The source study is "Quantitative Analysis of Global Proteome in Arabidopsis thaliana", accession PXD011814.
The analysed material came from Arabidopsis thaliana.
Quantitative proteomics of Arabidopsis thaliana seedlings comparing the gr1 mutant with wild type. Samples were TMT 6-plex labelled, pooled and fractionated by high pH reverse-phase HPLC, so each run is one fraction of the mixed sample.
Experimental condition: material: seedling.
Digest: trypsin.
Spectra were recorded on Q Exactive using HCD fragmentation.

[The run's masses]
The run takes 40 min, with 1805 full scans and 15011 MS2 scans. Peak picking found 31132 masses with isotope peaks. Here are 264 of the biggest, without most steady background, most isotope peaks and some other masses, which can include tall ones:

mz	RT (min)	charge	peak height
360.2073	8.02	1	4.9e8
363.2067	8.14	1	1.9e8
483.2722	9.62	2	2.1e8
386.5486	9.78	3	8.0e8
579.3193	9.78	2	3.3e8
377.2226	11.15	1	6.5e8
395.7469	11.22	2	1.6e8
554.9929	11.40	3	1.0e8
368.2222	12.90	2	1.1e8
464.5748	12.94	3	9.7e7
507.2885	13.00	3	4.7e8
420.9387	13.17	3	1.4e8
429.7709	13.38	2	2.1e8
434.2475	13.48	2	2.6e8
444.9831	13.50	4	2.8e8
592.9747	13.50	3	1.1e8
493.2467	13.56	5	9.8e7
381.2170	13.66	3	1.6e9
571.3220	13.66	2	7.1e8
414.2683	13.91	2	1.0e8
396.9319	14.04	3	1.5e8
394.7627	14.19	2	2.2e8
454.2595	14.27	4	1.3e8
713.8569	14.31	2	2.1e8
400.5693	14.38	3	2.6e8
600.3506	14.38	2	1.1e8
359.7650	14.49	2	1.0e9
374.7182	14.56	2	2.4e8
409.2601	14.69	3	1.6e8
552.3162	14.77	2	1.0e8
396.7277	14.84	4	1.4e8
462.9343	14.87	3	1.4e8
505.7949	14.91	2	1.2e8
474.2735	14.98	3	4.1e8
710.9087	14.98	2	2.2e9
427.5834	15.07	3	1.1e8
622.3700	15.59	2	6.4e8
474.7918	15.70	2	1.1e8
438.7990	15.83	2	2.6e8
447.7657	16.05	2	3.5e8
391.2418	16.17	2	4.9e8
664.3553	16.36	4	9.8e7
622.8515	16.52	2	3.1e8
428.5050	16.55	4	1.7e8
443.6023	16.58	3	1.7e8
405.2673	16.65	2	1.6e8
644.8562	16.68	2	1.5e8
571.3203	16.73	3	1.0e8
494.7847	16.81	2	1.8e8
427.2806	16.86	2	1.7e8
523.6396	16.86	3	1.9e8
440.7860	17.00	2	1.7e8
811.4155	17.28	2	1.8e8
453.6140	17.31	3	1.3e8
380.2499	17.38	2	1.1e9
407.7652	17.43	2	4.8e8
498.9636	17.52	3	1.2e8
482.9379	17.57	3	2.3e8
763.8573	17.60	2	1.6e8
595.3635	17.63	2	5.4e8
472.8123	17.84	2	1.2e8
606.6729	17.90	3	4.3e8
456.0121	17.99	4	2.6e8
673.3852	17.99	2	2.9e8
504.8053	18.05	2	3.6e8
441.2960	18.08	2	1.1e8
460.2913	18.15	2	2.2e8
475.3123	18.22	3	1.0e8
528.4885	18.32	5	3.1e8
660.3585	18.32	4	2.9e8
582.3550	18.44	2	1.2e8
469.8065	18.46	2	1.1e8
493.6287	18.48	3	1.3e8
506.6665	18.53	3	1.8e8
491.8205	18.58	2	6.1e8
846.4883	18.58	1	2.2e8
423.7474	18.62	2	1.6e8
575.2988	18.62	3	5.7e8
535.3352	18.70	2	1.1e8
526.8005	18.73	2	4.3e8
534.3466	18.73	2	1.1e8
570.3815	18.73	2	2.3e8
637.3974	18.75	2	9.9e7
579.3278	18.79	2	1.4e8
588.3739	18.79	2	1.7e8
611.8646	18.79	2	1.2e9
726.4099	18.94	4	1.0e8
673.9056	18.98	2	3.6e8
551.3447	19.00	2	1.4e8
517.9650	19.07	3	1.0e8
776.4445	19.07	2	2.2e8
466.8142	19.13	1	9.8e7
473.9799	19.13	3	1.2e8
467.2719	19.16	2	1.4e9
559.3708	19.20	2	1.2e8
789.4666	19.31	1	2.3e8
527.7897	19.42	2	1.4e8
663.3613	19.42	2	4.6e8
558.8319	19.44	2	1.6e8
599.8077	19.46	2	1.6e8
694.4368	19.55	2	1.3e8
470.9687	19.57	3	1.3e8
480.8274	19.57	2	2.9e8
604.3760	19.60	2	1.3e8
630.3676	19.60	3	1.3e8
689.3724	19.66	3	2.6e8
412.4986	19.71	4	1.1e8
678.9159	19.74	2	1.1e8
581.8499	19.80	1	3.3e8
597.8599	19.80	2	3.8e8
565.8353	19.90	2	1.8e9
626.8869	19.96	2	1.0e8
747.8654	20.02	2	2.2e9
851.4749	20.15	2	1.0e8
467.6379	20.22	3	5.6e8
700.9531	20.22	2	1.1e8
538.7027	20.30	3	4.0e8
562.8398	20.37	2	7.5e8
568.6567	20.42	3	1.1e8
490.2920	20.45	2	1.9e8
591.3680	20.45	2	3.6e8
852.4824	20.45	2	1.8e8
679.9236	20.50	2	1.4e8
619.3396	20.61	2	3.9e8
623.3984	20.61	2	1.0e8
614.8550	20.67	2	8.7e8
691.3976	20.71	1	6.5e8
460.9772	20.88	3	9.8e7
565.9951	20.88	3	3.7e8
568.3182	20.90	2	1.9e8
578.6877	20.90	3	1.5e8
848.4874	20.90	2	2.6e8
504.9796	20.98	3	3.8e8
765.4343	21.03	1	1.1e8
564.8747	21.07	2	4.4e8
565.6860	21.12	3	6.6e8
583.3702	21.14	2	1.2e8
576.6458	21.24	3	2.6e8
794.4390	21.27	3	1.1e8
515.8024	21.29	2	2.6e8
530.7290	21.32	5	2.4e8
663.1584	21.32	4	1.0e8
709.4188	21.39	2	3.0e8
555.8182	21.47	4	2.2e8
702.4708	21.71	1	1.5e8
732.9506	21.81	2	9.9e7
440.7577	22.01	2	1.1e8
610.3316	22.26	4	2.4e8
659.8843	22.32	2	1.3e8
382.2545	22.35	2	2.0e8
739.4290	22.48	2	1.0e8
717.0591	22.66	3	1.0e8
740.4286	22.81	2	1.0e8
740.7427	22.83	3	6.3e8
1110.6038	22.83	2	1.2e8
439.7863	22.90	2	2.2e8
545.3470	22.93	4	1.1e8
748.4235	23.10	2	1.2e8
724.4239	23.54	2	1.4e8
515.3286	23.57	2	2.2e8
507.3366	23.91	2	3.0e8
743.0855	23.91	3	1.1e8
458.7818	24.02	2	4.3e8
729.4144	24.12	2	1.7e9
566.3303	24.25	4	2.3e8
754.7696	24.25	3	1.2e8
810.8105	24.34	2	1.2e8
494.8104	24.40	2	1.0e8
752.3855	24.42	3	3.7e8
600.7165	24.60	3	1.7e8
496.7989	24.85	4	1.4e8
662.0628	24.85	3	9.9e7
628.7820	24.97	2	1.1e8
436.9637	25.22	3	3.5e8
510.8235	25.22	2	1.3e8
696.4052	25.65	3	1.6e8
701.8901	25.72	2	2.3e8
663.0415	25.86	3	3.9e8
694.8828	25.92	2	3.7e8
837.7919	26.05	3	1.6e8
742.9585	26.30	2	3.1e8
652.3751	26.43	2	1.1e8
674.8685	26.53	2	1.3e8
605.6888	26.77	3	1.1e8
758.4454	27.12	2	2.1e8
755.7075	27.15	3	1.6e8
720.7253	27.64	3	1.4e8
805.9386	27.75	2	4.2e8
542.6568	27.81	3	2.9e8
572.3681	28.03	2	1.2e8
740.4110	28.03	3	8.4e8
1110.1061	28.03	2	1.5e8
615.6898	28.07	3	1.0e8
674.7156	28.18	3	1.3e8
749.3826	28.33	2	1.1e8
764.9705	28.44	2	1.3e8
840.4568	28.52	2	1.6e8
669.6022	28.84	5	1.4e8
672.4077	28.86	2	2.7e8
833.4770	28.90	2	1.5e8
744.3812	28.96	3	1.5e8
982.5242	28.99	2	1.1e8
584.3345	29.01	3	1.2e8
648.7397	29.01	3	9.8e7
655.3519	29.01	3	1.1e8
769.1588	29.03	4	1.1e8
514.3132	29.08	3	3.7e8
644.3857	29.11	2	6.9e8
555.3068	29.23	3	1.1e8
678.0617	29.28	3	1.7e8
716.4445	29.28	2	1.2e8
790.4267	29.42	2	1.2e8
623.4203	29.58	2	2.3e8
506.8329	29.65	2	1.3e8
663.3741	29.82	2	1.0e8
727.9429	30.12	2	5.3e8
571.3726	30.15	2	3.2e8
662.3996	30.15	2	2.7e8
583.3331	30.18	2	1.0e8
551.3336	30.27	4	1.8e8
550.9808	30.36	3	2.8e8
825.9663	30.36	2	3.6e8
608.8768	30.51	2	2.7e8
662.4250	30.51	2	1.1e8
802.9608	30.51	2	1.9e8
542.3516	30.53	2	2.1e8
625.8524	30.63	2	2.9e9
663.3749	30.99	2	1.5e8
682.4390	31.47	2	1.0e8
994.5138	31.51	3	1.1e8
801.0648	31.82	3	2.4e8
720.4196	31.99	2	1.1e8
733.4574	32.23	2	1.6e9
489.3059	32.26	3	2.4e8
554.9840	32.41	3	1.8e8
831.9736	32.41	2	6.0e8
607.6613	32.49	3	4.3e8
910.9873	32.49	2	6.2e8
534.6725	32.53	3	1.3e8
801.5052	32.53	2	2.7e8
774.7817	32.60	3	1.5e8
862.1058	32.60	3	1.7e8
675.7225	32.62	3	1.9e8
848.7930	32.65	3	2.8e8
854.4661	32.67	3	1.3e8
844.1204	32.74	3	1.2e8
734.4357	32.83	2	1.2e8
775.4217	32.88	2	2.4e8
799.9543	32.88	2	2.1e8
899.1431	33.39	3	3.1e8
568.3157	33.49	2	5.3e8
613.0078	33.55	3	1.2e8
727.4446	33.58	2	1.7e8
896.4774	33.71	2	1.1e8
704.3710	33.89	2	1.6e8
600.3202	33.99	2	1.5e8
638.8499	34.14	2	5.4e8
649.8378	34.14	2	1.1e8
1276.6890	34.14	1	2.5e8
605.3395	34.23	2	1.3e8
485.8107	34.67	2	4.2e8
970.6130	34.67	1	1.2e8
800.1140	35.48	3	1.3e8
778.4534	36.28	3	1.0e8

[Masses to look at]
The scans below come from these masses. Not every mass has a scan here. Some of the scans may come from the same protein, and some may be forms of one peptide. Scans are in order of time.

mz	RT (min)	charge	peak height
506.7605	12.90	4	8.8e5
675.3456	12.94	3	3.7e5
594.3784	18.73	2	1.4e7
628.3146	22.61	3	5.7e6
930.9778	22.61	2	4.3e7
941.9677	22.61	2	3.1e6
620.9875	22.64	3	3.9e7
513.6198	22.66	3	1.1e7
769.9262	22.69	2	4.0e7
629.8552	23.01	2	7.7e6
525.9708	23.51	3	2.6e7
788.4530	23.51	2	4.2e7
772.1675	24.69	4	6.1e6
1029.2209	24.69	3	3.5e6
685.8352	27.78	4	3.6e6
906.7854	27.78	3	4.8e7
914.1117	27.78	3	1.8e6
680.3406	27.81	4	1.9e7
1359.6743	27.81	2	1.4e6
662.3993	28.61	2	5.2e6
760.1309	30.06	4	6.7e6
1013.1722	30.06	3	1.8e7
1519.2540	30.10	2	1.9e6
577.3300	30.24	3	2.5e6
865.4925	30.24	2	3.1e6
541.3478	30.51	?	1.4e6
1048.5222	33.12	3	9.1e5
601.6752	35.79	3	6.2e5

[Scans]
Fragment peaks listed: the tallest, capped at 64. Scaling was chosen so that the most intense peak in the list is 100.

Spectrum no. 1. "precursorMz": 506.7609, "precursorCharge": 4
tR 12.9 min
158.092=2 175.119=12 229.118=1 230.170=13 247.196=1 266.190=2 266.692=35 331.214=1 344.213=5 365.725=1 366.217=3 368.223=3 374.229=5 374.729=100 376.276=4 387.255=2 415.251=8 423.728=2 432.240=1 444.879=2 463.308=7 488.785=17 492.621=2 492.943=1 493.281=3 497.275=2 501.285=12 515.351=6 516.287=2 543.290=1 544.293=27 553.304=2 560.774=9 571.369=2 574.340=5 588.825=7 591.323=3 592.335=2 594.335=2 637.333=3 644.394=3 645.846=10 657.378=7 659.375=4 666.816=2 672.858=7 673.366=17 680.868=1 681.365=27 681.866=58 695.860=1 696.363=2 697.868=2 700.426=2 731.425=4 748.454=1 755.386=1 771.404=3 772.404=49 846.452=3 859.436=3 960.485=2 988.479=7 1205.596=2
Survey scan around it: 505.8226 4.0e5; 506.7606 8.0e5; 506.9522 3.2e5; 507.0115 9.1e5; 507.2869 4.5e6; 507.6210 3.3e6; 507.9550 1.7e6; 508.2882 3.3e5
Interpreted peaks: intact tag 230.170, y_1 376.276, b_9^3 444.879, y_2 463.308, b_7^2 560.774, b_3 571.369, y_3-NH3 574.340, b_9^2 666.816
Best match: [TMT6plex]-VLEHC[Carbamidomethyl]HDPDTQSK[TMT6plex] (prob. 0.90)
Likely also present: [TMT6plex]-NAELDSEK[TMT6plex]R (3+), giving y_1 175.119, b_2 415.251, b_3 544.293, b_4 657.378, y_4 748.454, b_5 772.404, b_6 859.436, b_7 988.479

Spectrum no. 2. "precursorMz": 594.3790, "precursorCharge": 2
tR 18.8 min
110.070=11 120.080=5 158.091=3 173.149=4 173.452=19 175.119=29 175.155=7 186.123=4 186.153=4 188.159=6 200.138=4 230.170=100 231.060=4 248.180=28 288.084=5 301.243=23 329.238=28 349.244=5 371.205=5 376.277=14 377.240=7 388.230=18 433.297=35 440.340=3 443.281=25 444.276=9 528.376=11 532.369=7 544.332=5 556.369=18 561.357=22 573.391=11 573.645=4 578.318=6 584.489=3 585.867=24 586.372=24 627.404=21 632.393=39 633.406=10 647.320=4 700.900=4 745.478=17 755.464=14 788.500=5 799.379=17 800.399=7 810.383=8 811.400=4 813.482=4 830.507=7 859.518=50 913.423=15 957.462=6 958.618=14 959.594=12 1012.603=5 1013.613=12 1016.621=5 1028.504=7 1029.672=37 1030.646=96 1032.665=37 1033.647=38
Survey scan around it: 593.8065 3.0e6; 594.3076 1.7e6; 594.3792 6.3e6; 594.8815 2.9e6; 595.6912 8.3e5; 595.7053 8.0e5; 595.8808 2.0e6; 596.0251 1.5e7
Interpreted peaks: intact tag 230.170, a_1 301.243, b_1 329.238, y_1 376.277, y_2 433.297, b_2 443.281, a_3 528.376, y_3-NH3 544.332, b_3 556.369, y_3 561.357, precursor-NH3^2 585.867, precursor-NH3^2 13C 586.372, b_4 627.404, y_4 632.393, y_5 745.478, b_5 755.464, y_6 859.518
Best match: [TMT6plex]-VNLAQGK[TMT6plex] (prob. 0.99)

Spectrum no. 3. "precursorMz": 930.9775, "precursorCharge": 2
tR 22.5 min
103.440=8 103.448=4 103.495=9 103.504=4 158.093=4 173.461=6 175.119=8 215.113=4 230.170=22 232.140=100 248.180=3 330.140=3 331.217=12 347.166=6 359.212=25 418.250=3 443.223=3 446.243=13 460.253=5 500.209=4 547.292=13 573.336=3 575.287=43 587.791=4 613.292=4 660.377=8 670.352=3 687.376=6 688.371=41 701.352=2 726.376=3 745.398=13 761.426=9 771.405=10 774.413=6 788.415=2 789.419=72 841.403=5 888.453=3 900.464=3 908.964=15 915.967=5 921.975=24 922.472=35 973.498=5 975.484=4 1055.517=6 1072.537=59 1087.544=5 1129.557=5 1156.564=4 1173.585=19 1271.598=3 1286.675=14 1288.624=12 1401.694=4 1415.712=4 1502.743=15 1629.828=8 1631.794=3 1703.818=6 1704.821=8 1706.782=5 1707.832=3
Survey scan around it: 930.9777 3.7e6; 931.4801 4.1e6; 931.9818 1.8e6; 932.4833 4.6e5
Interpreted peaks: y_1-NH3 158.093, y_1 175.119, y_2-NH3 215.113, intact tag 230.170, y_2 232.140, y_3-NH3 330.140, a_1 331.217, y_3 347.166, b_1 359.212, a_2 418.250, y_4-NH3 443.223, b_2 446.243, y_4 460.253, int. PSNSN 500.209, a_3 547.292, y_5 573.336, b_3 575.287, int. PSNSNI 613.292, a_4 660.377, y_6 687.376, b_4 688.371, a_5 761.426, b_5-H2O 771.405, y_7 774.413, b_5 789.419, y_8 888.453, precursor-H2O^2 921.975, precursor-NH3^2 922.472, b_7 973.498, y_9 975.484, y_10-NH3 1055.517, y_10 1072.537, b_8 1087.544, b_9-H2O 1156.564, y_11 1173.585, b_10-NH3 1271.598, y_12 1286.675, b_10 1288.624, b_11 1401.694, y_13 1415.712, y_14 1502.743, b_13 1629.828
Best match: [TMT6plex]-ESELTPSNSNILDGR (prob. 0.99)

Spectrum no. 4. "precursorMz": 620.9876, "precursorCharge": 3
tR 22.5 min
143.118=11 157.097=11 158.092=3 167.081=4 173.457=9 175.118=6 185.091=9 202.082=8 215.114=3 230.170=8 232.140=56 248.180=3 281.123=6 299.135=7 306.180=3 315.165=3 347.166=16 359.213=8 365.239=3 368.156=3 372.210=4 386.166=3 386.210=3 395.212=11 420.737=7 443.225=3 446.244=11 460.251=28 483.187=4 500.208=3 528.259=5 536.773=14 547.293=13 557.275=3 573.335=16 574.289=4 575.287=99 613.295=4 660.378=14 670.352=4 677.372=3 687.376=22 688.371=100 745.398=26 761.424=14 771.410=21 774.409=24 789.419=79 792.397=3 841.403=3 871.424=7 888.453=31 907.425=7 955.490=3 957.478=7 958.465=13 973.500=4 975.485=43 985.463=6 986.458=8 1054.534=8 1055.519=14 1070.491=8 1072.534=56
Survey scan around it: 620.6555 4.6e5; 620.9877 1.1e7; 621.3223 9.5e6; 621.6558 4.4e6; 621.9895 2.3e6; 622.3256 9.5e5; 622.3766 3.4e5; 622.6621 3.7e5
The same neutral mass as scan 3, at another charge and at about the same time. The peaks in common include scan 3's y_3, y_4, y_5, y_6, y_7, y_8, y_9 and y_10.
Interpreted peaks: int. PS-CO 157.097, y_1-NH3 158.092, int. PS-H2O 167.081, y_1 175.118, int. PS 185.091, int. SN 202.082, y_2-NH3 215.114, intact tag 230.170, y_2 232.140, int. PSN-H2O 281.123, int. PSN 299.135, int. SNI 315.165, y_3 347.166, b_1 359.213, int. PSNS 386.166, y_4-NH3 443.225, b_2 446.244, y_4 460.251, int. PSNSN 500.208, y_10-NH3^2 528.259, y_10^2 536.773, a_3 547.293, b_3-H2O 557.275, y_5 573.335, b_3 575.287, int. PSNSNI 613.295, a_4 660.378, y_6 687.376, b_4 688.371, a_5 761.424, b_5-H2O 771.410, y_7 774.409, b_5 789.419, y_8-NH3 871.424, y_8 888.453, b_7-H2O 955.490, y_9-H2O 957.478, y_9-NH3 958.465, b_7 973.500, y_9 975.485, y_10-H2O 1054.534, y_10-NH3 1055.519, y_10 1072.534
Best match: [TMT6plex]-ESELTPSNSNILDGR (prob. 0.99)

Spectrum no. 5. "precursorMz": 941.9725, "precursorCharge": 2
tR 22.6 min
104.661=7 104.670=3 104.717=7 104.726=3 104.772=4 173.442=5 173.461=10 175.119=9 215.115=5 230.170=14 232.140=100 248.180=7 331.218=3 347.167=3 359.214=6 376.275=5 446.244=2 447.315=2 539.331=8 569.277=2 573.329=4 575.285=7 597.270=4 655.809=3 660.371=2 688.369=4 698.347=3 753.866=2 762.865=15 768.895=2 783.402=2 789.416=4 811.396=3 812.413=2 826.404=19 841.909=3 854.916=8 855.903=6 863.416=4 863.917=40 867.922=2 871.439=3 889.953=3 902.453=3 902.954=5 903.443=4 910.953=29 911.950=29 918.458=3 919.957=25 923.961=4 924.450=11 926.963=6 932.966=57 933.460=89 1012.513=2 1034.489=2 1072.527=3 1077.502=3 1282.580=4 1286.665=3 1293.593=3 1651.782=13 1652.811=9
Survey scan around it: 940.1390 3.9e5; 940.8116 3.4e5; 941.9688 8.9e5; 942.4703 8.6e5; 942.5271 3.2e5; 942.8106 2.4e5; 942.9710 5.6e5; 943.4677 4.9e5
Relative to scan 4, this peptide measures about 21.99 Da heavier. Shared peaks include that scan's b_1, b_2, y_1, y_2, y_3, y_5 and y_10. Moved by the same mass: scan 4's b_3 to 597.270, b_5 to 811.396.
Interpreted peaks: y_1 175.119, y_2-NH3 215.115, intact tag 230.170, y_2 232.140, a_1 331.218, y_3 347.167, b_1 359.214, b_2 446.244, a_3 569.277, y_5 573.329, b_3 597.270, y_14-H2O^2 753.866, y_14^2 762.865, a_5 783.402, b_5 811.396, y_8-NH3 871.439, precursor-H2O^2 932.966, precursor-NH3^2 933.460, y_10 1072.527, y_12 1286.665, b_10-NH3 1293.593, b_13 1651.782
Best match: [TMT6plex]-ESELTPSNSNILDGR and a sodium ion in place of a proton (+21.982 Da), position not fixed by the fragments (prob. 0.90)

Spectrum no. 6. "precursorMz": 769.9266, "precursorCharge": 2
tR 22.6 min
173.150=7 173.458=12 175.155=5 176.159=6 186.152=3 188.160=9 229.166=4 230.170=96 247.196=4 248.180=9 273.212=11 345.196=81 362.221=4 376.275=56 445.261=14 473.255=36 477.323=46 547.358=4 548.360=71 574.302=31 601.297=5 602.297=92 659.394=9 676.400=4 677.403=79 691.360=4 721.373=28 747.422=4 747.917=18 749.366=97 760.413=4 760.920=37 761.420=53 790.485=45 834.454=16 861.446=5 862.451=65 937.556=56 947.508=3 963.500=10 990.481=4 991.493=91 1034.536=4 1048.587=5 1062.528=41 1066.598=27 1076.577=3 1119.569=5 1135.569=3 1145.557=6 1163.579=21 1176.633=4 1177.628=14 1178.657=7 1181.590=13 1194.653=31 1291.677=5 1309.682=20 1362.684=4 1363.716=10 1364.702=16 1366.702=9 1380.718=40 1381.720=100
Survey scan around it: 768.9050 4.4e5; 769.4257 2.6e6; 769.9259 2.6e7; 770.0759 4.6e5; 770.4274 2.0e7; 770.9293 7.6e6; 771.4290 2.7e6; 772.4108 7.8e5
Interpreted peaks: intact tag 230.170, b_1 345.196, y_1 376.275, a_2 445.261, b_2 473.255, y_2 477.323, y_3 548.360, a_3 574.302, b_3 602.297, y_4-H2O 659.394, y_4 677.403, a_4 721.373, b_4 749.366, precursor-H2O^2 760.920, precursor-NH3^2 761.420, y_5 790.485, a_5 834.454, b_5 862.451, y_6 937.556, a_6 963.500, b_6 991.493, a_7 1034.536, y_7-H2O 1048.587, b_7 1062.528, y_7 1066.598, b_8-H2O 1145.557, b_8 1163.579, y_8-NH3 1177.628, y_8 1194.653
Best match: [TMT6plex]-DQEFIEATK[TMT6plex] (prob. 0.99)

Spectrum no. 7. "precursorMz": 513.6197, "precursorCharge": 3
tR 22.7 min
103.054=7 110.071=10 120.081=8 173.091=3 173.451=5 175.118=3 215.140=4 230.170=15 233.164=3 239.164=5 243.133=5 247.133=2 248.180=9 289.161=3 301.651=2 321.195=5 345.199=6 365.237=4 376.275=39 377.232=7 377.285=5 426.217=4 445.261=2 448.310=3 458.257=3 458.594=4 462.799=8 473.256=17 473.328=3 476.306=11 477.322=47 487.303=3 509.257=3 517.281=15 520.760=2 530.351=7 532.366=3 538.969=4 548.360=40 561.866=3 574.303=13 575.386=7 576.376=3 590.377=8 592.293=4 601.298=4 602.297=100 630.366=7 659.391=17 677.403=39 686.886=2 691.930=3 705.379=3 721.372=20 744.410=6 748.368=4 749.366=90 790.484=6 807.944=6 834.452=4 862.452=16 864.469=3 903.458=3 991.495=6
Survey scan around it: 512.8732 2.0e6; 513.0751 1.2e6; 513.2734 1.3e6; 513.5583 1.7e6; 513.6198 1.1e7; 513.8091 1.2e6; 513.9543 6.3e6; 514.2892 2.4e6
Same neutral mass as scan 6, in a different charge state and at about the same time. Shared peaks include scan 6's b_4, b_5, b_6, y_1, y_2, y_3, y_4 and y_5.
Interpreted peaks: immonium F 120.081, int. AT 173.091, int. IE-CO 215.140, intact tag 230.170, y_2^2 239.164, int. IE 243.133, b_1 345.199, y_1 376.275, a_2 445.261, b_2 473.256, y_2 477.322, y_3-H2O 530.351, y_3 548.360, a_3 574.303, b_3 602.297, y_4-H2O 659.391, y_4 677.403, a_4 721.372, b_4 749.366, y_5 790.484, a_5 834.452, b_5 862.452, b_6 991.495
Best match: [TMT6plex]-DQEFIEATK[TMT6plex] (prob. 0.99)

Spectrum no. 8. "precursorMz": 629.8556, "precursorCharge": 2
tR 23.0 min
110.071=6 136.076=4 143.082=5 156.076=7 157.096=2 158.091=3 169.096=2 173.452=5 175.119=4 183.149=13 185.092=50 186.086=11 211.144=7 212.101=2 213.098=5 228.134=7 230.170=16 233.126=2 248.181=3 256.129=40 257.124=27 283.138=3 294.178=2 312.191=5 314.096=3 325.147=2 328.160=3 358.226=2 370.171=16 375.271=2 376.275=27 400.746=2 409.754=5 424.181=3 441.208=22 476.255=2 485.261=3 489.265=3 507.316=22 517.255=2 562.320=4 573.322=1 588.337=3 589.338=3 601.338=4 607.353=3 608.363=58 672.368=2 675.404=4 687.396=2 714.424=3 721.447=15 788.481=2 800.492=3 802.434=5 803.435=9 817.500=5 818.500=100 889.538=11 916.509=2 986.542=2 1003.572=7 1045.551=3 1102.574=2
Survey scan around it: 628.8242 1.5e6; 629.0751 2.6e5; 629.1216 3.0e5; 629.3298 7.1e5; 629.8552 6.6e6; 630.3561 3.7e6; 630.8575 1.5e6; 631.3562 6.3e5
Interpreted peaks: int. AA 143.082, a_2 157.096, int. AN-CO 158.091, int. AP 169.096, int. PI-CO 183.149, b_2 185.092, int. AN 186.086, int. PI 211.144, a_3 228.134, intact tag 230.170, b_3 256.129, int. AAN 257.124, int. NAP 283.138, int. PIT-H2O 294.178, int. PIT 312.191, int. AANA 328.160, b_4 370.171, y_1 376.275, y_5-H2O^2 400.746, y_5^2 409.754, b_5-NH3 424.181, b_5 441.208, y_2 507.316, y_3 608.363, y_4 721.447, y_5-H2O 800.492, y_5 818.500, y_6 889.538, y_7 1003.572
Best match: [Acetyl]-AAANAPITMK[TMT6plex] (prob. 0.99)

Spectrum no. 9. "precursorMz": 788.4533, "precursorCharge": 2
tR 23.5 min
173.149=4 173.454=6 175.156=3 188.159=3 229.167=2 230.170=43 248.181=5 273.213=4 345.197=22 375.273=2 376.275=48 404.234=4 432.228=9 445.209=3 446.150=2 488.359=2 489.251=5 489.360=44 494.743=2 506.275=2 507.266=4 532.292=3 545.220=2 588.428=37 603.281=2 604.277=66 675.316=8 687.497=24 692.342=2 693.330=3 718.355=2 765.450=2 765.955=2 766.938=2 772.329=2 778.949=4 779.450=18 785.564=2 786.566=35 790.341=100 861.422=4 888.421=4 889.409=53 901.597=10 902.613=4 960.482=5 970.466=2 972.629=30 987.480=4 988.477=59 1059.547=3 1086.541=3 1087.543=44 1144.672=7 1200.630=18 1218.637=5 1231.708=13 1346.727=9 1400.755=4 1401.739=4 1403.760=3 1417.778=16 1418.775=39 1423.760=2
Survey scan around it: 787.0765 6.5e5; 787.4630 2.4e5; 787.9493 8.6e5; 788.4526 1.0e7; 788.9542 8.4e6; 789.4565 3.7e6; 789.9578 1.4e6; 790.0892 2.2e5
Interpreted peaks: intact tag 230.170, b_1 345.197, y_1 376.275, a_2 404.234, b_2 432.228, b_3 489.251, y_2 489.360, y_3 588.428, b_4 604.277, b_5 675.316, y_4 687.497, b_6-H2O 772.329, precursor-H2O^2 779.450, y_5 786.566, b_6 790.341, b_7 889.409, y_6 901.597, a_8 960.482, b_8-H2O 970.466, y_7 972.629, b_8 988.477, a_9 1059.547, b_9 1087.543, y_9 1144.672, b_10 1200.630, y_10 1231.708
Best match: [TMT6plex]-DSGDADVVVLK[TMT6plex] (prob. 0.99)

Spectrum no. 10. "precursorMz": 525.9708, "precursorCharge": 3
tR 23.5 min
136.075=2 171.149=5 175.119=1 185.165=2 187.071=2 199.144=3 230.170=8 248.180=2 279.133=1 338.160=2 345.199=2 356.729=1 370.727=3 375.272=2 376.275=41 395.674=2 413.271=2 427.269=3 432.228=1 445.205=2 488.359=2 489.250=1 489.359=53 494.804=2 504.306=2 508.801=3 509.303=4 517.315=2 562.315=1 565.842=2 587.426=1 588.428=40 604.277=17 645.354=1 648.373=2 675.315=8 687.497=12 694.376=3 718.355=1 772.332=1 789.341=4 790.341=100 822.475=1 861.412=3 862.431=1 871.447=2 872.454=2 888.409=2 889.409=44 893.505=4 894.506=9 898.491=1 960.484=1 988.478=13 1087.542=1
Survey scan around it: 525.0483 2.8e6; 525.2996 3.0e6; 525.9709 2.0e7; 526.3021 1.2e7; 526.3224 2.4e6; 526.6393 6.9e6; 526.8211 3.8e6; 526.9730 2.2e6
Same neutral mass as scan 9, at another charge and at about the same time. Shared peaks include that scan's b_6, b_7, b_8, b_9, y_1, y_2, y_3 and y_4.
Interpreted peaks: int. VV-CO 171.149, int. DA 187.071, int. VV 199.144, intact tag 230.170, b_1 345.199, y_1 376.275, b_2 432.228, b_3 489.250, y_2 489.359, y_3 588.428, b_4 604.277, b_5 675.315, y_4 687.497, b_6-H2O 772.332, b_6 790.341, a_7 861.412, b_7 889.409, a_8 960.484, b_8 988.478, b_9 1087.542
Best match: [TMT6plex]-DSGDADVVVLK[TMT6plex] (prob. 0.99)

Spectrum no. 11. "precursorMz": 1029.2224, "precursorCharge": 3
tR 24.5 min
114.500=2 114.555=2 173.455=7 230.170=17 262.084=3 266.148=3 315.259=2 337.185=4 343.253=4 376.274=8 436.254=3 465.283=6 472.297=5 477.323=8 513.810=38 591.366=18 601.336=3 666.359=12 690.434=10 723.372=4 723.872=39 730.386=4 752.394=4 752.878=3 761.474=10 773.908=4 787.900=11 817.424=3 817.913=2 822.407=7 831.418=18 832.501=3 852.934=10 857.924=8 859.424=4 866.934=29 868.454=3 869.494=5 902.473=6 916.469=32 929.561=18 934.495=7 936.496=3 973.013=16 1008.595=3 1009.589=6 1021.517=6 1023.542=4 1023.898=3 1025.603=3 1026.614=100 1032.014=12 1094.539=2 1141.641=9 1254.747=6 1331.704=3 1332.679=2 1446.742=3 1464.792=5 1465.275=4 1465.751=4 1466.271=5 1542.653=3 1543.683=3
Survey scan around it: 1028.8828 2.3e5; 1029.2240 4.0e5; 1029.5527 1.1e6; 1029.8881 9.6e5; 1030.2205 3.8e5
Interpreted peaks: intact tag 230.170, int. PPA 266.148, a_1 315.259, int. PPAA 337.185, b_1 343.253, y_1 376.274, int. PPAAV 436.254, y_7^2 465.283, b_2 472.297, y_2 477.323, y_8^2 513.810, y_3 591.366, b_3 601.336, b_7^2 666.359, y_4 690.434, b_8^2 723.872, b_4 730.386, y_5 761.474, b_10^2 787.900, b_11-H2O^2 822.407, b_11^2 831.418, y_6 832.501, b_12-H2O^2 857.924, b_5 859.424, b_12^2 866.934, b_13^2 916.469, y_7 929.561, b_14^2 973.013, y_8-H2O 1008.595, y_8-NH3 1009.589, b_15-H2O^2 1021.517, precursor-NH3^3 1023.542, y_8 1026.614, y_9 1141.641, b_7 1331.704, b_8 1446.742
Best match: [TMT6plex]-LEEEEK[TMT6plex]DDGASAVLDPPAAVNTK[TMT6plex] (prob. 0.99)

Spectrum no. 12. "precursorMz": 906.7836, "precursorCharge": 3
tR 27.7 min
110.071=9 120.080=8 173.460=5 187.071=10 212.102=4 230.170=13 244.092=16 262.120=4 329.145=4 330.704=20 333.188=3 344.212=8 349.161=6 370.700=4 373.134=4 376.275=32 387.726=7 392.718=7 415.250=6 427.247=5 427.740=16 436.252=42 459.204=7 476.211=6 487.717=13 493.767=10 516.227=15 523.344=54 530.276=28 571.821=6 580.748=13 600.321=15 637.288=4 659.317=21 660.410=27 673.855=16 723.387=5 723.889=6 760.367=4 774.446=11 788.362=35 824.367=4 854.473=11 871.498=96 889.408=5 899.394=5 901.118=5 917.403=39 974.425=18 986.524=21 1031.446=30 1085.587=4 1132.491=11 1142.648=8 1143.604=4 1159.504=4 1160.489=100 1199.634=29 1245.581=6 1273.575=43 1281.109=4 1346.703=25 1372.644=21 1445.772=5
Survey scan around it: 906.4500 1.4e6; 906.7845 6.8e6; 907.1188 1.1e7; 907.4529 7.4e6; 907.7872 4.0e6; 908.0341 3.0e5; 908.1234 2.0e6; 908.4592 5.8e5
Interpreted peaks: immonium H 110.071, immonium F 120.080, int. AD 187.071, int. PN 212.102, intact tag 230.170, int. EGG 244.092, int. FGG 262.120, int. GGVD 329.145, y_3^2 330.704, b_1 344.212, int. PNH 349.161, int. EEGG 373.134, y_1 376.275, y_4^2 387.726, b_2 415.250, y_5-NH3^2 427.740, y_5^2 436.252, y_6^2 493.767, y_2 523.344, b_3 530.276, y_9^2 600.321, b_4 659.317, y_10^2 673.855, y_11^2 723.387, y_11^2 13C 723.889, a_5 760.367, y_4 774.446, b_5 788.362, y_5-NH3 854.473, y_5 871.498, a_6 889.408, b_6-H2O 899.394, b_6 917.403, b_7 974.425, y_6 986.524, b_8 1031.446, y_7 1085.587, a_9 1132.491, b_9 1160.489, y_9 1199.634, a_10 1245.581, b_10 1273.575, y_10 1346.703, b_11 1372.644, y_11 1445.772
Best match: [TMT6plex]-NADEEEGGELVFGGVDPNHFK[TMT6plex] (prob. 0.99)

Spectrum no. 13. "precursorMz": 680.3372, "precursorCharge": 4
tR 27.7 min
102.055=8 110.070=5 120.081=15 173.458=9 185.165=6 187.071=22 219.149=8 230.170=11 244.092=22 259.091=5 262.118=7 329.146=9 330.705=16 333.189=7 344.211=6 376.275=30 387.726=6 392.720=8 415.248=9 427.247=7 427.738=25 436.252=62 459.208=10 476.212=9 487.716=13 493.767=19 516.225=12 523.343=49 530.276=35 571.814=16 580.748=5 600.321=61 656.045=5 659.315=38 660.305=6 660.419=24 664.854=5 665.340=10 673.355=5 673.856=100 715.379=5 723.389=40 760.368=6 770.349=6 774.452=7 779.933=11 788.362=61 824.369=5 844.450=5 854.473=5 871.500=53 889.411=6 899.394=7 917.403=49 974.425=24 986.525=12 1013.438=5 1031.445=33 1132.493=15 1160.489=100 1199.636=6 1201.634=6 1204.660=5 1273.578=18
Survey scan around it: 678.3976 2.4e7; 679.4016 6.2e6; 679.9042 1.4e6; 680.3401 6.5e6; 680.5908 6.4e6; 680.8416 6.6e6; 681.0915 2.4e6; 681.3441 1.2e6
The same neutral mass as scan 12, at another charge and at about the same time. Recurring here: scan 12's y_5, y_5^2, y_6, y_6^2, y_9, y_9^2, y_10^2 and y_11^2.
Interpreted peaks: immonium E 102.055, immonium H 110.070, immonium F 120.081, int. AD 187.071, intact tag 230.170, int. EGG 244.092, int. EE 259.091, int. FGG 262.118, int. GGVD 329.146, y_3^2 330.705, b_1 344.211, y_1 376.275, y_4^2 387.726, b_2 415.248, y_5-NH3^2 427.738, y_5^2 436.252, y_6^2 493.767, y_2 523.343, b_3 530.276, y_8^2 571.814, y_9^2 600.321, b_4 659.315, y_10-H2O^2 664.854, y_10-NH3^2 665.340, y_10^2 673.856, y_11^2 723.389, a_5 760.368, b_5-H2O 770.349, y_4 774.452, y_12^2 779.933, b_5 788.362, y_13^2 844.450, y_5-NH3 854.473, y_5 871.500, a_6 889.411, b_6-H2O 899.394, b_6 917.403, b_7 974.425, y_6 986.525, b_8-H2O 1013.438, b_8 1031.445, a_9 1132.493, b_9 1160.489, y_9 1199.636, b_10 1273.578
Best match: [TMT6plex]-NADEEEGGELVFGGVDPNHFK[TMT6plex] (prob. 0.99)

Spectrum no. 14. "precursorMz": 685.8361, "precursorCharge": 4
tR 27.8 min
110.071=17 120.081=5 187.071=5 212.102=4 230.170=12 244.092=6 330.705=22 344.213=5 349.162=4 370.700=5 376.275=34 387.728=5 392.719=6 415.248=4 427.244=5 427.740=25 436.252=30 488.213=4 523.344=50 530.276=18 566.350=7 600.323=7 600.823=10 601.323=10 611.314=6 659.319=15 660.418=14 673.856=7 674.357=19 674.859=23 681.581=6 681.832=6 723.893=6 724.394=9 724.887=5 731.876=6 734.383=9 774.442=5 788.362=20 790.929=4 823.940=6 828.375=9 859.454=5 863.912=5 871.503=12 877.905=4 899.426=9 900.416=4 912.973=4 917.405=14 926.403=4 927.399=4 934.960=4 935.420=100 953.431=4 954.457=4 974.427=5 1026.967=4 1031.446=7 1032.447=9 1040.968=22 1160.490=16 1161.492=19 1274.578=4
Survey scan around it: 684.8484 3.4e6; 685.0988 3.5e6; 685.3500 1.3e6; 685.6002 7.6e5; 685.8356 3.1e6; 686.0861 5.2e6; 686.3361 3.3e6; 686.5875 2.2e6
Interpreted peaks: nothing assigned
Best match: no reliable match

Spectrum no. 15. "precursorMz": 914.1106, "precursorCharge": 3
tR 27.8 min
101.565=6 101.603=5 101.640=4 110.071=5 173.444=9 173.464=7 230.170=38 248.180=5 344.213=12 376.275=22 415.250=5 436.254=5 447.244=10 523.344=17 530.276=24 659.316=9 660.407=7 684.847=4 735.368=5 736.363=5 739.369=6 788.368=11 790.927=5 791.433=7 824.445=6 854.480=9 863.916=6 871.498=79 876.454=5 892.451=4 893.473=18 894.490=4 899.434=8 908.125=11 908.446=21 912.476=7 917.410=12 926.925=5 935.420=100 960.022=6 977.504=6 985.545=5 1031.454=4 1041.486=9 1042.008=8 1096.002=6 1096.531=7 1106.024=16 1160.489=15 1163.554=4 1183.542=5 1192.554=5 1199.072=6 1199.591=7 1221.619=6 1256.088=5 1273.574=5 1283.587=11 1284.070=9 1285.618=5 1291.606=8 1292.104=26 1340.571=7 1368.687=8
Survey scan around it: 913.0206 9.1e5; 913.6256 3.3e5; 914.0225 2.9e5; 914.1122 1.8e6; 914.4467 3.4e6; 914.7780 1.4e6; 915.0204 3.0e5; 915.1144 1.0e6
Relative to scan 12, this peptide measures about 21.98 Da heavier. Recurring here: that scan's b_6, b_8, b_9, b_10, y_1, y_2, y_5 and y_5^2. Shifted by that mass, divided by the ion's charge: that scan's y_9 to 1221.619, y_10 to 1368.687, y_10^2 to 684.847.
Interpreted peaks: immonium H 110.071, intact tag 230.170, b_1 344.213, y_1 376.275, b_2 415.250, y_5^2 436.254, y_2 523.344, b_3 530.276, b_4 659.316, y_3 660.407, y_10^2 684.847, b_5 788.368, y_12^2 790.927, y_12^2 13C 791.433, y_5-NH3 854.480, y_5 871.498, precursor-H2O^3 908.125, precursor-NH3^3 908.446, y_15^2 912.476, b_6 917.410, b_8 1031.454, y_18^2 1106.024, b_9 1160.489, y_19^2 1163.554, y_20^2 1199.072, y_9 1221.619, b_10 1273.574, y_10 1368.687
Best match: [TMT6plex]-NADEEEGGELVFGGVDPNHFK[TMT6plex] and a sodium ion in place of a proton (+21.982 Da), position not fixed by the fragments (prob. 0.90)

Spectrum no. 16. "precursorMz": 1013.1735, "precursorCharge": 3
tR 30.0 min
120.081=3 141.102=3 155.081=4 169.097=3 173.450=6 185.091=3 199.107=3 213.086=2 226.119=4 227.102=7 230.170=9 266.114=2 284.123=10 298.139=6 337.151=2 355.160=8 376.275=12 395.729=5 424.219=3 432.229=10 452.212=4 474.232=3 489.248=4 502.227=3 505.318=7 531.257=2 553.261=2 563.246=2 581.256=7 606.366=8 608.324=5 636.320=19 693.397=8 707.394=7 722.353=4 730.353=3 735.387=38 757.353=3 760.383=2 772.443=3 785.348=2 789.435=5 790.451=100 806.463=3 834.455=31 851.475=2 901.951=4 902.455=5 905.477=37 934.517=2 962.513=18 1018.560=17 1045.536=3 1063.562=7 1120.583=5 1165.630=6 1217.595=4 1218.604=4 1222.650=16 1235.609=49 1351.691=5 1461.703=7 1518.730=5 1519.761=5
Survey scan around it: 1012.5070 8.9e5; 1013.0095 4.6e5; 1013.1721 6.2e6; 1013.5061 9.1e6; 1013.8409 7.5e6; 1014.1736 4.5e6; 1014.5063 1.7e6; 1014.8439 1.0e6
Interpreted peaks: immonium F 120.081, int. PA-CO 141.102, int. GP 155.081, int. PA 169.097, int. PS 185.091, int. PE-CO 199.107, int. DP 213.086, int. GPA 226.119, int. PE 227.102, intact tag 230.170, int. PEG-H2O 266.114, int. PEG 284.123, int. PAE 298.139, int. EGPA 355.160, y_1 376.275, y_5^2 395.729, b_2 432.229, int. PEGPA 452.212, b_3 489.248, int. PAEGF 502.227, y_2 505.318, int. PEGPAE 581.256, y_3 606.366, a_4 608.324, b_4 636.320, y_4 693.397, a_5 707.394, b_5 735.387, y_5-H2O 772.443, y_5 790.451, a_6 806.463, b_6 834.455, y_15^2 901.951, y_15^2 13C 902.455, y_6 905.477, a_7 934.517, b_7 962.513, y_7 1018.560, b_8 1063.562, b_9 1120.583, y_8 1165.630, b_10-H2O 1217.595, b_10-H2O 13C 1218.604, y_9 1222.650, b_10 1235.609, y_10 1351.691, b_12 1461.703, b_13 1518.730
Best match: [TMT6plex]-SDGFVVQTGDPEGPAEGFIDPSTEK[TMT6plex] (prob. 0.99)

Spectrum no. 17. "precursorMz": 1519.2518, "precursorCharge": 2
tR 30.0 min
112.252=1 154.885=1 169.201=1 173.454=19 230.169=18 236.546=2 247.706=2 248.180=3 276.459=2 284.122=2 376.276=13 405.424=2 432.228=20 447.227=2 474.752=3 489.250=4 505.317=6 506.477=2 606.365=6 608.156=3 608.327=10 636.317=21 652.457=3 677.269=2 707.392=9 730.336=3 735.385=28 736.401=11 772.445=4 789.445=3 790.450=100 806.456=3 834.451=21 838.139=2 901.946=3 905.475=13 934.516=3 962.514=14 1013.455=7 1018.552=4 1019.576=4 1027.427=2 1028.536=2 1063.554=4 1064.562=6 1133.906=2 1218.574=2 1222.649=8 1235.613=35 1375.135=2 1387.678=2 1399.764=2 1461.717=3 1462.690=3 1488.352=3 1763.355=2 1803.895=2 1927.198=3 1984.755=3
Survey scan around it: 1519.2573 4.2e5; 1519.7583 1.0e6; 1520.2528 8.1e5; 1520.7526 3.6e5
Same neutral mass as scan 16, in a different charge state and at about the same time. Shared peaks include scan 16's y_1, y_2, y_3, y_5, y_6, y_7, y_9 and y_15^2.
Interpreted peaks: intact tag 230.169, int. PEG 284.122, y_1 376.276, b_2 432.228, b_3 489.250, y_2 505.317, y_3 606.365, a_4 608.327, b_4 636.317, a_5 707.392, b_5 735.385, y_5-H2O 772.445, y_5 790.450, a_6 806.456, b_6 834.451, y_15^2 901.946, y_6 905.475, a_7 934.516, b_7 962.514, y_7 1018.552, b_8 1063.554, b_10-NH3 1218.574, y_9 1222.649, b_10 1235.613
Best match: [TMT6plex]-SDGFVVQTGDPEGPAEGFIDPSTEK[TMT6plex] (prob. 0.99)

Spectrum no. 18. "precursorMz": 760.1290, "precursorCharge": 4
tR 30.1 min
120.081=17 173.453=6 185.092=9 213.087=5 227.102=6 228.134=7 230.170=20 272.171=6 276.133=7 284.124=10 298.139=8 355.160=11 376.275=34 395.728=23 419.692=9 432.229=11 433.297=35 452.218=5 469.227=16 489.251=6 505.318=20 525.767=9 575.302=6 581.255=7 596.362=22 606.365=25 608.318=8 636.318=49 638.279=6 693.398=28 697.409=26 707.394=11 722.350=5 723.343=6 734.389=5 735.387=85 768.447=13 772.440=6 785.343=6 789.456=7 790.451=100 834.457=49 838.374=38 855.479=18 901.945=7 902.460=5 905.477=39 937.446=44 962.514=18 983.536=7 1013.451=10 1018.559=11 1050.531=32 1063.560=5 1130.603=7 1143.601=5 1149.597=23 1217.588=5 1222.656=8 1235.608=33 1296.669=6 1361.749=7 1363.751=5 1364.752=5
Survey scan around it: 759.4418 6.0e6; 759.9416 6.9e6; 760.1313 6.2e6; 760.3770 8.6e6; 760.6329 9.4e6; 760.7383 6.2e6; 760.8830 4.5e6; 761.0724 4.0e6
Same neutral mass as scan 17, at another charge and at about the same time. Shared peaks include scan 17's y_1, y_2, y_3, y_5, y_6, y_7, y_9 and y_15^2.
Interpreted peaks: immonium F 120.081, int. PS 185.092, int. DP 213.087, int. PE 227.102, int. VQ 228.134, intact tag 230.170, int. PEG 284.124, int. PAE 298.139, int. EGPA 355.160, y_1 376.275, y_5^2 395.728, b_2 432.229, b_3 489.251, y_2 505.318, int. PEGPAE 581.255, y_3 606.365, b_4 636.318, y_4 693.398, a_5 707.394, b_5 735.387, y_5-H2O 772.440, y_5 790.451, b_6 834.457, y_15^2 901.945, y_6 905.477, b_7 962.514, y_7 1018.559, b_8 1063.560, b_10-H2O 1217.588, y_9 1222.656, b_10 1235.608
Best match: [TMT6plex]-SDGFVVQTGDPEGPAEGFIDPSTEK[TMT6plex] (prob. 0.99)

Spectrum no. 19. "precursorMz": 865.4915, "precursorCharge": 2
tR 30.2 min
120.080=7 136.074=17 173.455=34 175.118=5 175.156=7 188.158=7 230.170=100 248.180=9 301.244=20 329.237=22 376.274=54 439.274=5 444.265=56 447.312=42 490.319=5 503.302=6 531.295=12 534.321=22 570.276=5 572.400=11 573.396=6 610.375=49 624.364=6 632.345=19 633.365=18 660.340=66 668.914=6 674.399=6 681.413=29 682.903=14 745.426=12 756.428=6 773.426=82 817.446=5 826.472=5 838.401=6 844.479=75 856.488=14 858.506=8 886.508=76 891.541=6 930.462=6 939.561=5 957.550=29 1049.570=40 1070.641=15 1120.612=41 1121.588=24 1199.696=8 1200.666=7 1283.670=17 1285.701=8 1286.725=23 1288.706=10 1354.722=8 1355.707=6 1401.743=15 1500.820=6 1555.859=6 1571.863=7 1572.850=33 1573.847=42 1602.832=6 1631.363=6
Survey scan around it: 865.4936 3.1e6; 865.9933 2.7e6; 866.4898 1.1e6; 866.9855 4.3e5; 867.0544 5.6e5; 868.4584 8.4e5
Interpreted peaks: immonium Y 136.074, intact tag 230.170, a_1 301.244, b_1 329.237, y_1 376.274, b_2 444.265, y_2 447.312, a_3 503.302, b_3 531.295, y_3 610.375, a_4 632.345, b_4 660.340, y_4 681.413, a_5 745.426, b_5 773.426, y_5 844.479, precursor-H2O^2 856.488, a_6 858.506, b_6 886.508, y_6 957.550, b_7 1049.570, y_7 1070.641, b_8 1120.612, y_8 1199.696, b_9 1283.670, y_9 1286.725, b_10 1354.722, y_10 1401.743
Best match: [TMT6plex]-VDSELIYAYAK[TMT6plex] (prob. 0.99)

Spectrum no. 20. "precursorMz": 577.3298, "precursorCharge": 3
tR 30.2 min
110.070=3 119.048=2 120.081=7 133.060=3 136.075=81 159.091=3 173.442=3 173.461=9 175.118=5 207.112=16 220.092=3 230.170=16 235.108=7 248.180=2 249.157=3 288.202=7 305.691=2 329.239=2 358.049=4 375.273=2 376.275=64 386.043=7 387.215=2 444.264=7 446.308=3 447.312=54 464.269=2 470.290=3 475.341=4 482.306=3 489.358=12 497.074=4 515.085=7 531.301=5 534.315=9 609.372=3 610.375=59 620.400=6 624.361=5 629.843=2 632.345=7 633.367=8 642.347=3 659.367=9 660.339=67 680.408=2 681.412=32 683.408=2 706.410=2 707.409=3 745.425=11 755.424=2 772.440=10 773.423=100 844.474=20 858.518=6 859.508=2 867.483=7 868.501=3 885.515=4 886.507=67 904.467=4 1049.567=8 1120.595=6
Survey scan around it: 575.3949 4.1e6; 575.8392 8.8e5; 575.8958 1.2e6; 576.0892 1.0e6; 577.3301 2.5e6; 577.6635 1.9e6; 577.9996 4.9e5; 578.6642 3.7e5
Same neutral mass as scan 19, at another charge and at about the same time. Recurring here: that scan's b_5, b_6, b_7, y_1, y_2, y_3, y_4 and y_5.
Interpreted peaks: immonium Y 136.075, int. YA-CO 207.112, intact tag 230.170, int. YA 235.108, y_3^2 305.691, b_1 329.239, y_1 376.275, b_2 444.264, y_2 447.312, b_3 531.301, y_3 610.375, a_4 632.345, b_4 660.339, y_4 681.412, a_5 745.425, b_5 773.423, y_5 844.474, b_6-H2O 868.501, b_6 886.507, b_7 1049.567
Best match: [TMT6plex]-VDSELIYAYAK[TMT6plex] (prob. 0.99)

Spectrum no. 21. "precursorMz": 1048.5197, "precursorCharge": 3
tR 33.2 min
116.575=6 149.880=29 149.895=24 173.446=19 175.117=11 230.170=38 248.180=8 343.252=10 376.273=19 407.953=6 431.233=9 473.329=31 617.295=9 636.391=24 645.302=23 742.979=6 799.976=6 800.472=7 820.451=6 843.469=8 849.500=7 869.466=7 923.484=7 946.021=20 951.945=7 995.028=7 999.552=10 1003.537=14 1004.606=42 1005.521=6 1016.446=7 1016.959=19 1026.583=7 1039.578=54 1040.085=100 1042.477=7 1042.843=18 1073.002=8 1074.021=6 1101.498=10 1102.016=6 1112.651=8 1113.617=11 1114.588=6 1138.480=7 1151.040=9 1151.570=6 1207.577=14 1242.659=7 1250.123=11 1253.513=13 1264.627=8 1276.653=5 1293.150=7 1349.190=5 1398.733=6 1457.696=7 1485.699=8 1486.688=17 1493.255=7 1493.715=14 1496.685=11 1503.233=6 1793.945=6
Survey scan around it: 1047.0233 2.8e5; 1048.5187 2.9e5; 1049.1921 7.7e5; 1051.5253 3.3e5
Interpreted peaks: y_1 175.117, intact tag 230.170, y_3 431.233, y_5 617.295, b_4 645.302, y_12^2 799.976, y_12^2 13C 800.472, y_7 843.469, y_14^2 946.021, b_13^2 951.945, y_15-NH3^2 995.028, y_9 999.552, y_15^2 1003.537, b_14^2 1016.446, precursor-NH3^3 1042.843, b_15^2 1073.002, b_16^2 1101.498, y_10 1112.651, b_9 1138.480, b_17^2 1151.040, b_18^2 1207.577, y_20^2 1250.123, b_10 1253.513
Best match: [TMT6plex]-GNEDSSFGDDYEK[TMT6plex]EIGVLLGEQQR (prob. 0.99)

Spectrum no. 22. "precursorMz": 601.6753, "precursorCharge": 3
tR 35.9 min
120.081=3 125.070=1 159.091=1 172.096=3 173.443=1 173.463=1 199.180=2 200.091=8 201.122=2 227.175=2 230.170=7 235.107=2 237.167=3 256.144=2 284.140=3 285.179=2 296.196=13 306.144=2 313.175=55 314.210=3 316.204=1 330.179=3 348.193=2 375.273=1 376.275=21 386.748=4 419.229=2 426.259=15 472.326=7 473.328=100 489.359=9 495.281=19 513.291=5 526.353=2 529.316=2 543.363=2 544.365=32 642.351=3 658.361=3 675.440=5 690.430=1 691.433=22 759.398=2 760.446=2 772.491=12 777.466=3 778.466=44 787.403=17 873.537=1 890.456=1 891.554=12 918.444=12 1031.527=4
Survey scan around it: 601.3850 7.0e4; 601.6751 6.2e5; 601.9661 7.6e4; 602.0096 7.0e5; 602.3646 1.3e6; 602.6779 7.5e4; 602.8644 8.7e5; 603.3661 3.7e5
Interpreted peaks: immonium W 159.091, intact tag 230.170, y_1 376.275, y_4^2 386.748, y_2 489.359, b_3 529.316, b_4 658.361, y_3 675.440, y_4 772.491, b_5 787.403, b_6 918.444, b_7 1031.527
Best match: [TMT6plex]-EGLEEMLPWLK[TMT6plex] (prob. 0.99)

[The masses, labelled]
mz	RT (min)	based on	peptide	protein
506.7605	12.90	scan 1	[TMT6plex]-VLEHC[Carbamidomethyl]HDPDTQSK[TMT6plex]	APUM1 (or a close relative)
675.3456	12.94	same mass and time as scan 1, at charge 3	[TMT6plex]-VLEHC[Carbamidomethyl]HDPDTQSK[TMT6plex]	APUM1 (or a close relative)
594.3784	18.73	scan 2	[TMT6plex]-VNLAQGK[TMT6plex]	hypothetical protein (A0A178WD38)
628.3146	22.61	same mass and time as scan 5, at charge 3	[TMT6plex]-ESELTPSNSNILDGR and a sodium ion in place of a proton (+21.982 Da), position not fixed by the fragments	CYP38
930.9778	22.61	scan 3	[TMT6plex]-ESELTPSNSNILDGR	CYP38
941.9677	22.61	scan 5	[TMT6plex]-ESELTPSNSNILDGR, carrying a sodium ion in place of a proton (+21.982 Da) at an undetermined site	CYP38
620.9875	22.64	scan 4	[TMT6plex]-ESELTPSNSNILDGR	CYP38
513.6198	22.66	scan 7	[TMT6plex]-DQEFIEATK[TMT6plex]	APA1
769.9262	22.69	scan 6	[TMT6plex]-DQEFIEATK[TMT6plex]	APA1
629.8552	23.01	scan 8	[Acetyl]-AAANAPITMK[TMT6plex]	CHC2
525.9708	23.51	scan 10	[TMT6plex]-DSGDADVVVLK[TMT6plex]	APA1
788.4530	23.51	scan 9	[TMT6plex]-DSGDADVVVLK[TMT6plex]	APA1
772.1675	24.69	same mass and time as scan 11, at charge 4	[TMT6plex]-LEEEEK[TMT6plex]DDGASAVLDPPAAVNTK[TMT6plex]	hypothetical protein (A0A178WD38)
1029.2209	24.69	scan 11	[TMT6plex]-LEEEEK[TMT6plex]DDGASAVLDPPAAVNTK[TMT6plex]	hypothetical protein (A0A178WD38)
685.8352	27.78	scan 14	unassigned	-
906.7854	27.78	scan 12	[TMT6plex]-NADEEEGGELVFGGVDPNHFK[TMT6plex]	APA1
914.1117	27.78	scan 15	[TMT6plex]-NADEEEGGELVFGGVDPNHFK[TMT6plex] with a sodium ion in place of a proton (+21.982 Da); the site is not settled	APA1
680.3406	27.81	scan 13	[TMT6plex]-NADEEEGGELVFGGVDPNHFK[TMT6plex]	APA1
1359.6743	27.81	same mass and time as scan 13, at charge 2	[TMT6plex]-NADEEEGGELVFGGVDPNHFK[TMT6plex]	APA1
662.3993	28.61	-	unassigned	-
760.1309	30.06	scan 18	[TMT6plex]-SDGFVVQTGDPEGPAEGFIDPSTEK[TMT6plex]	CYP38
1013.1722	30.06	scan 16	[TMT6plex]-SDGFVVQTGDPEGPAEGFIDPSTEK[TMT6plex]	CYP38
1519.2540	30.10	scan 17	[TMT6plex]-SDGFVVQTGDPEGPAEGFIDPSTEK[TMT6plex]	CYP38
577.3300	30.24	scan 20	[TMT6plex]-VDSELIYAYAK[TMT6plex]	CHC2 (or a close relative)
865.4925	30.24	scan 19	[TMT6plex]-VDSELIYAYAK[TMT6plex]	CHC2 (or a close relative)
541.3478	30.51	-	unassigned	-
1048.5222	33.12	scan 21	[TMT6plex]-GNEDSSFGDDYEK[TMT6plex]EIGVLLGEQQR	APUM1 (or a close relative)
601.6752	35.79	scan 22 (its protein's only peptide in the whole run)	[TMT6plex]-EGLEEMLPWLK[TMT6plex]	RNA helicase (A0A178US90) (rests on one peptide)

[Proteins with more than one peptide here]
- Scans 1 and 21: 2 peptides of Pumilio homolog 1 (APUM1, Q9ZW07). These scans cover residues 13-36 and 795-807 of its 968 residues. Each could also come from a close relative.
- Scans 2 and 11: 2 peptides of hypothetical protein (At1g60000, A0A178WD38). These scans cover residues 64-86 and 250-256 of its 258 residues.
- Scans 3, 4, 5, 16, 17 and 18: 2 peptides of Peptidyl-prolyl cis-trans isomerase CYP38, chloroplastic (CYP38, Q9SSA5). These scans cover residues 291-315 and 379-393 of its 437 residues.
- Scans 6, 7, 9, 10, 12, 13 and 15: 3 peptides of Aspartic proteinase A1 (APA1, O65390). These scans cover residues 65-75, 167-175 and 227-247 of its 506 residues.
- Scans 8, 19 and 20: 2 peptides of Clathrin heavy chain 2 (CHC2, Q0WLB5). These scans cover residues 2-11 and 1183-1193 of its 1703 residues. 1 of the peptides could also come from a close relative.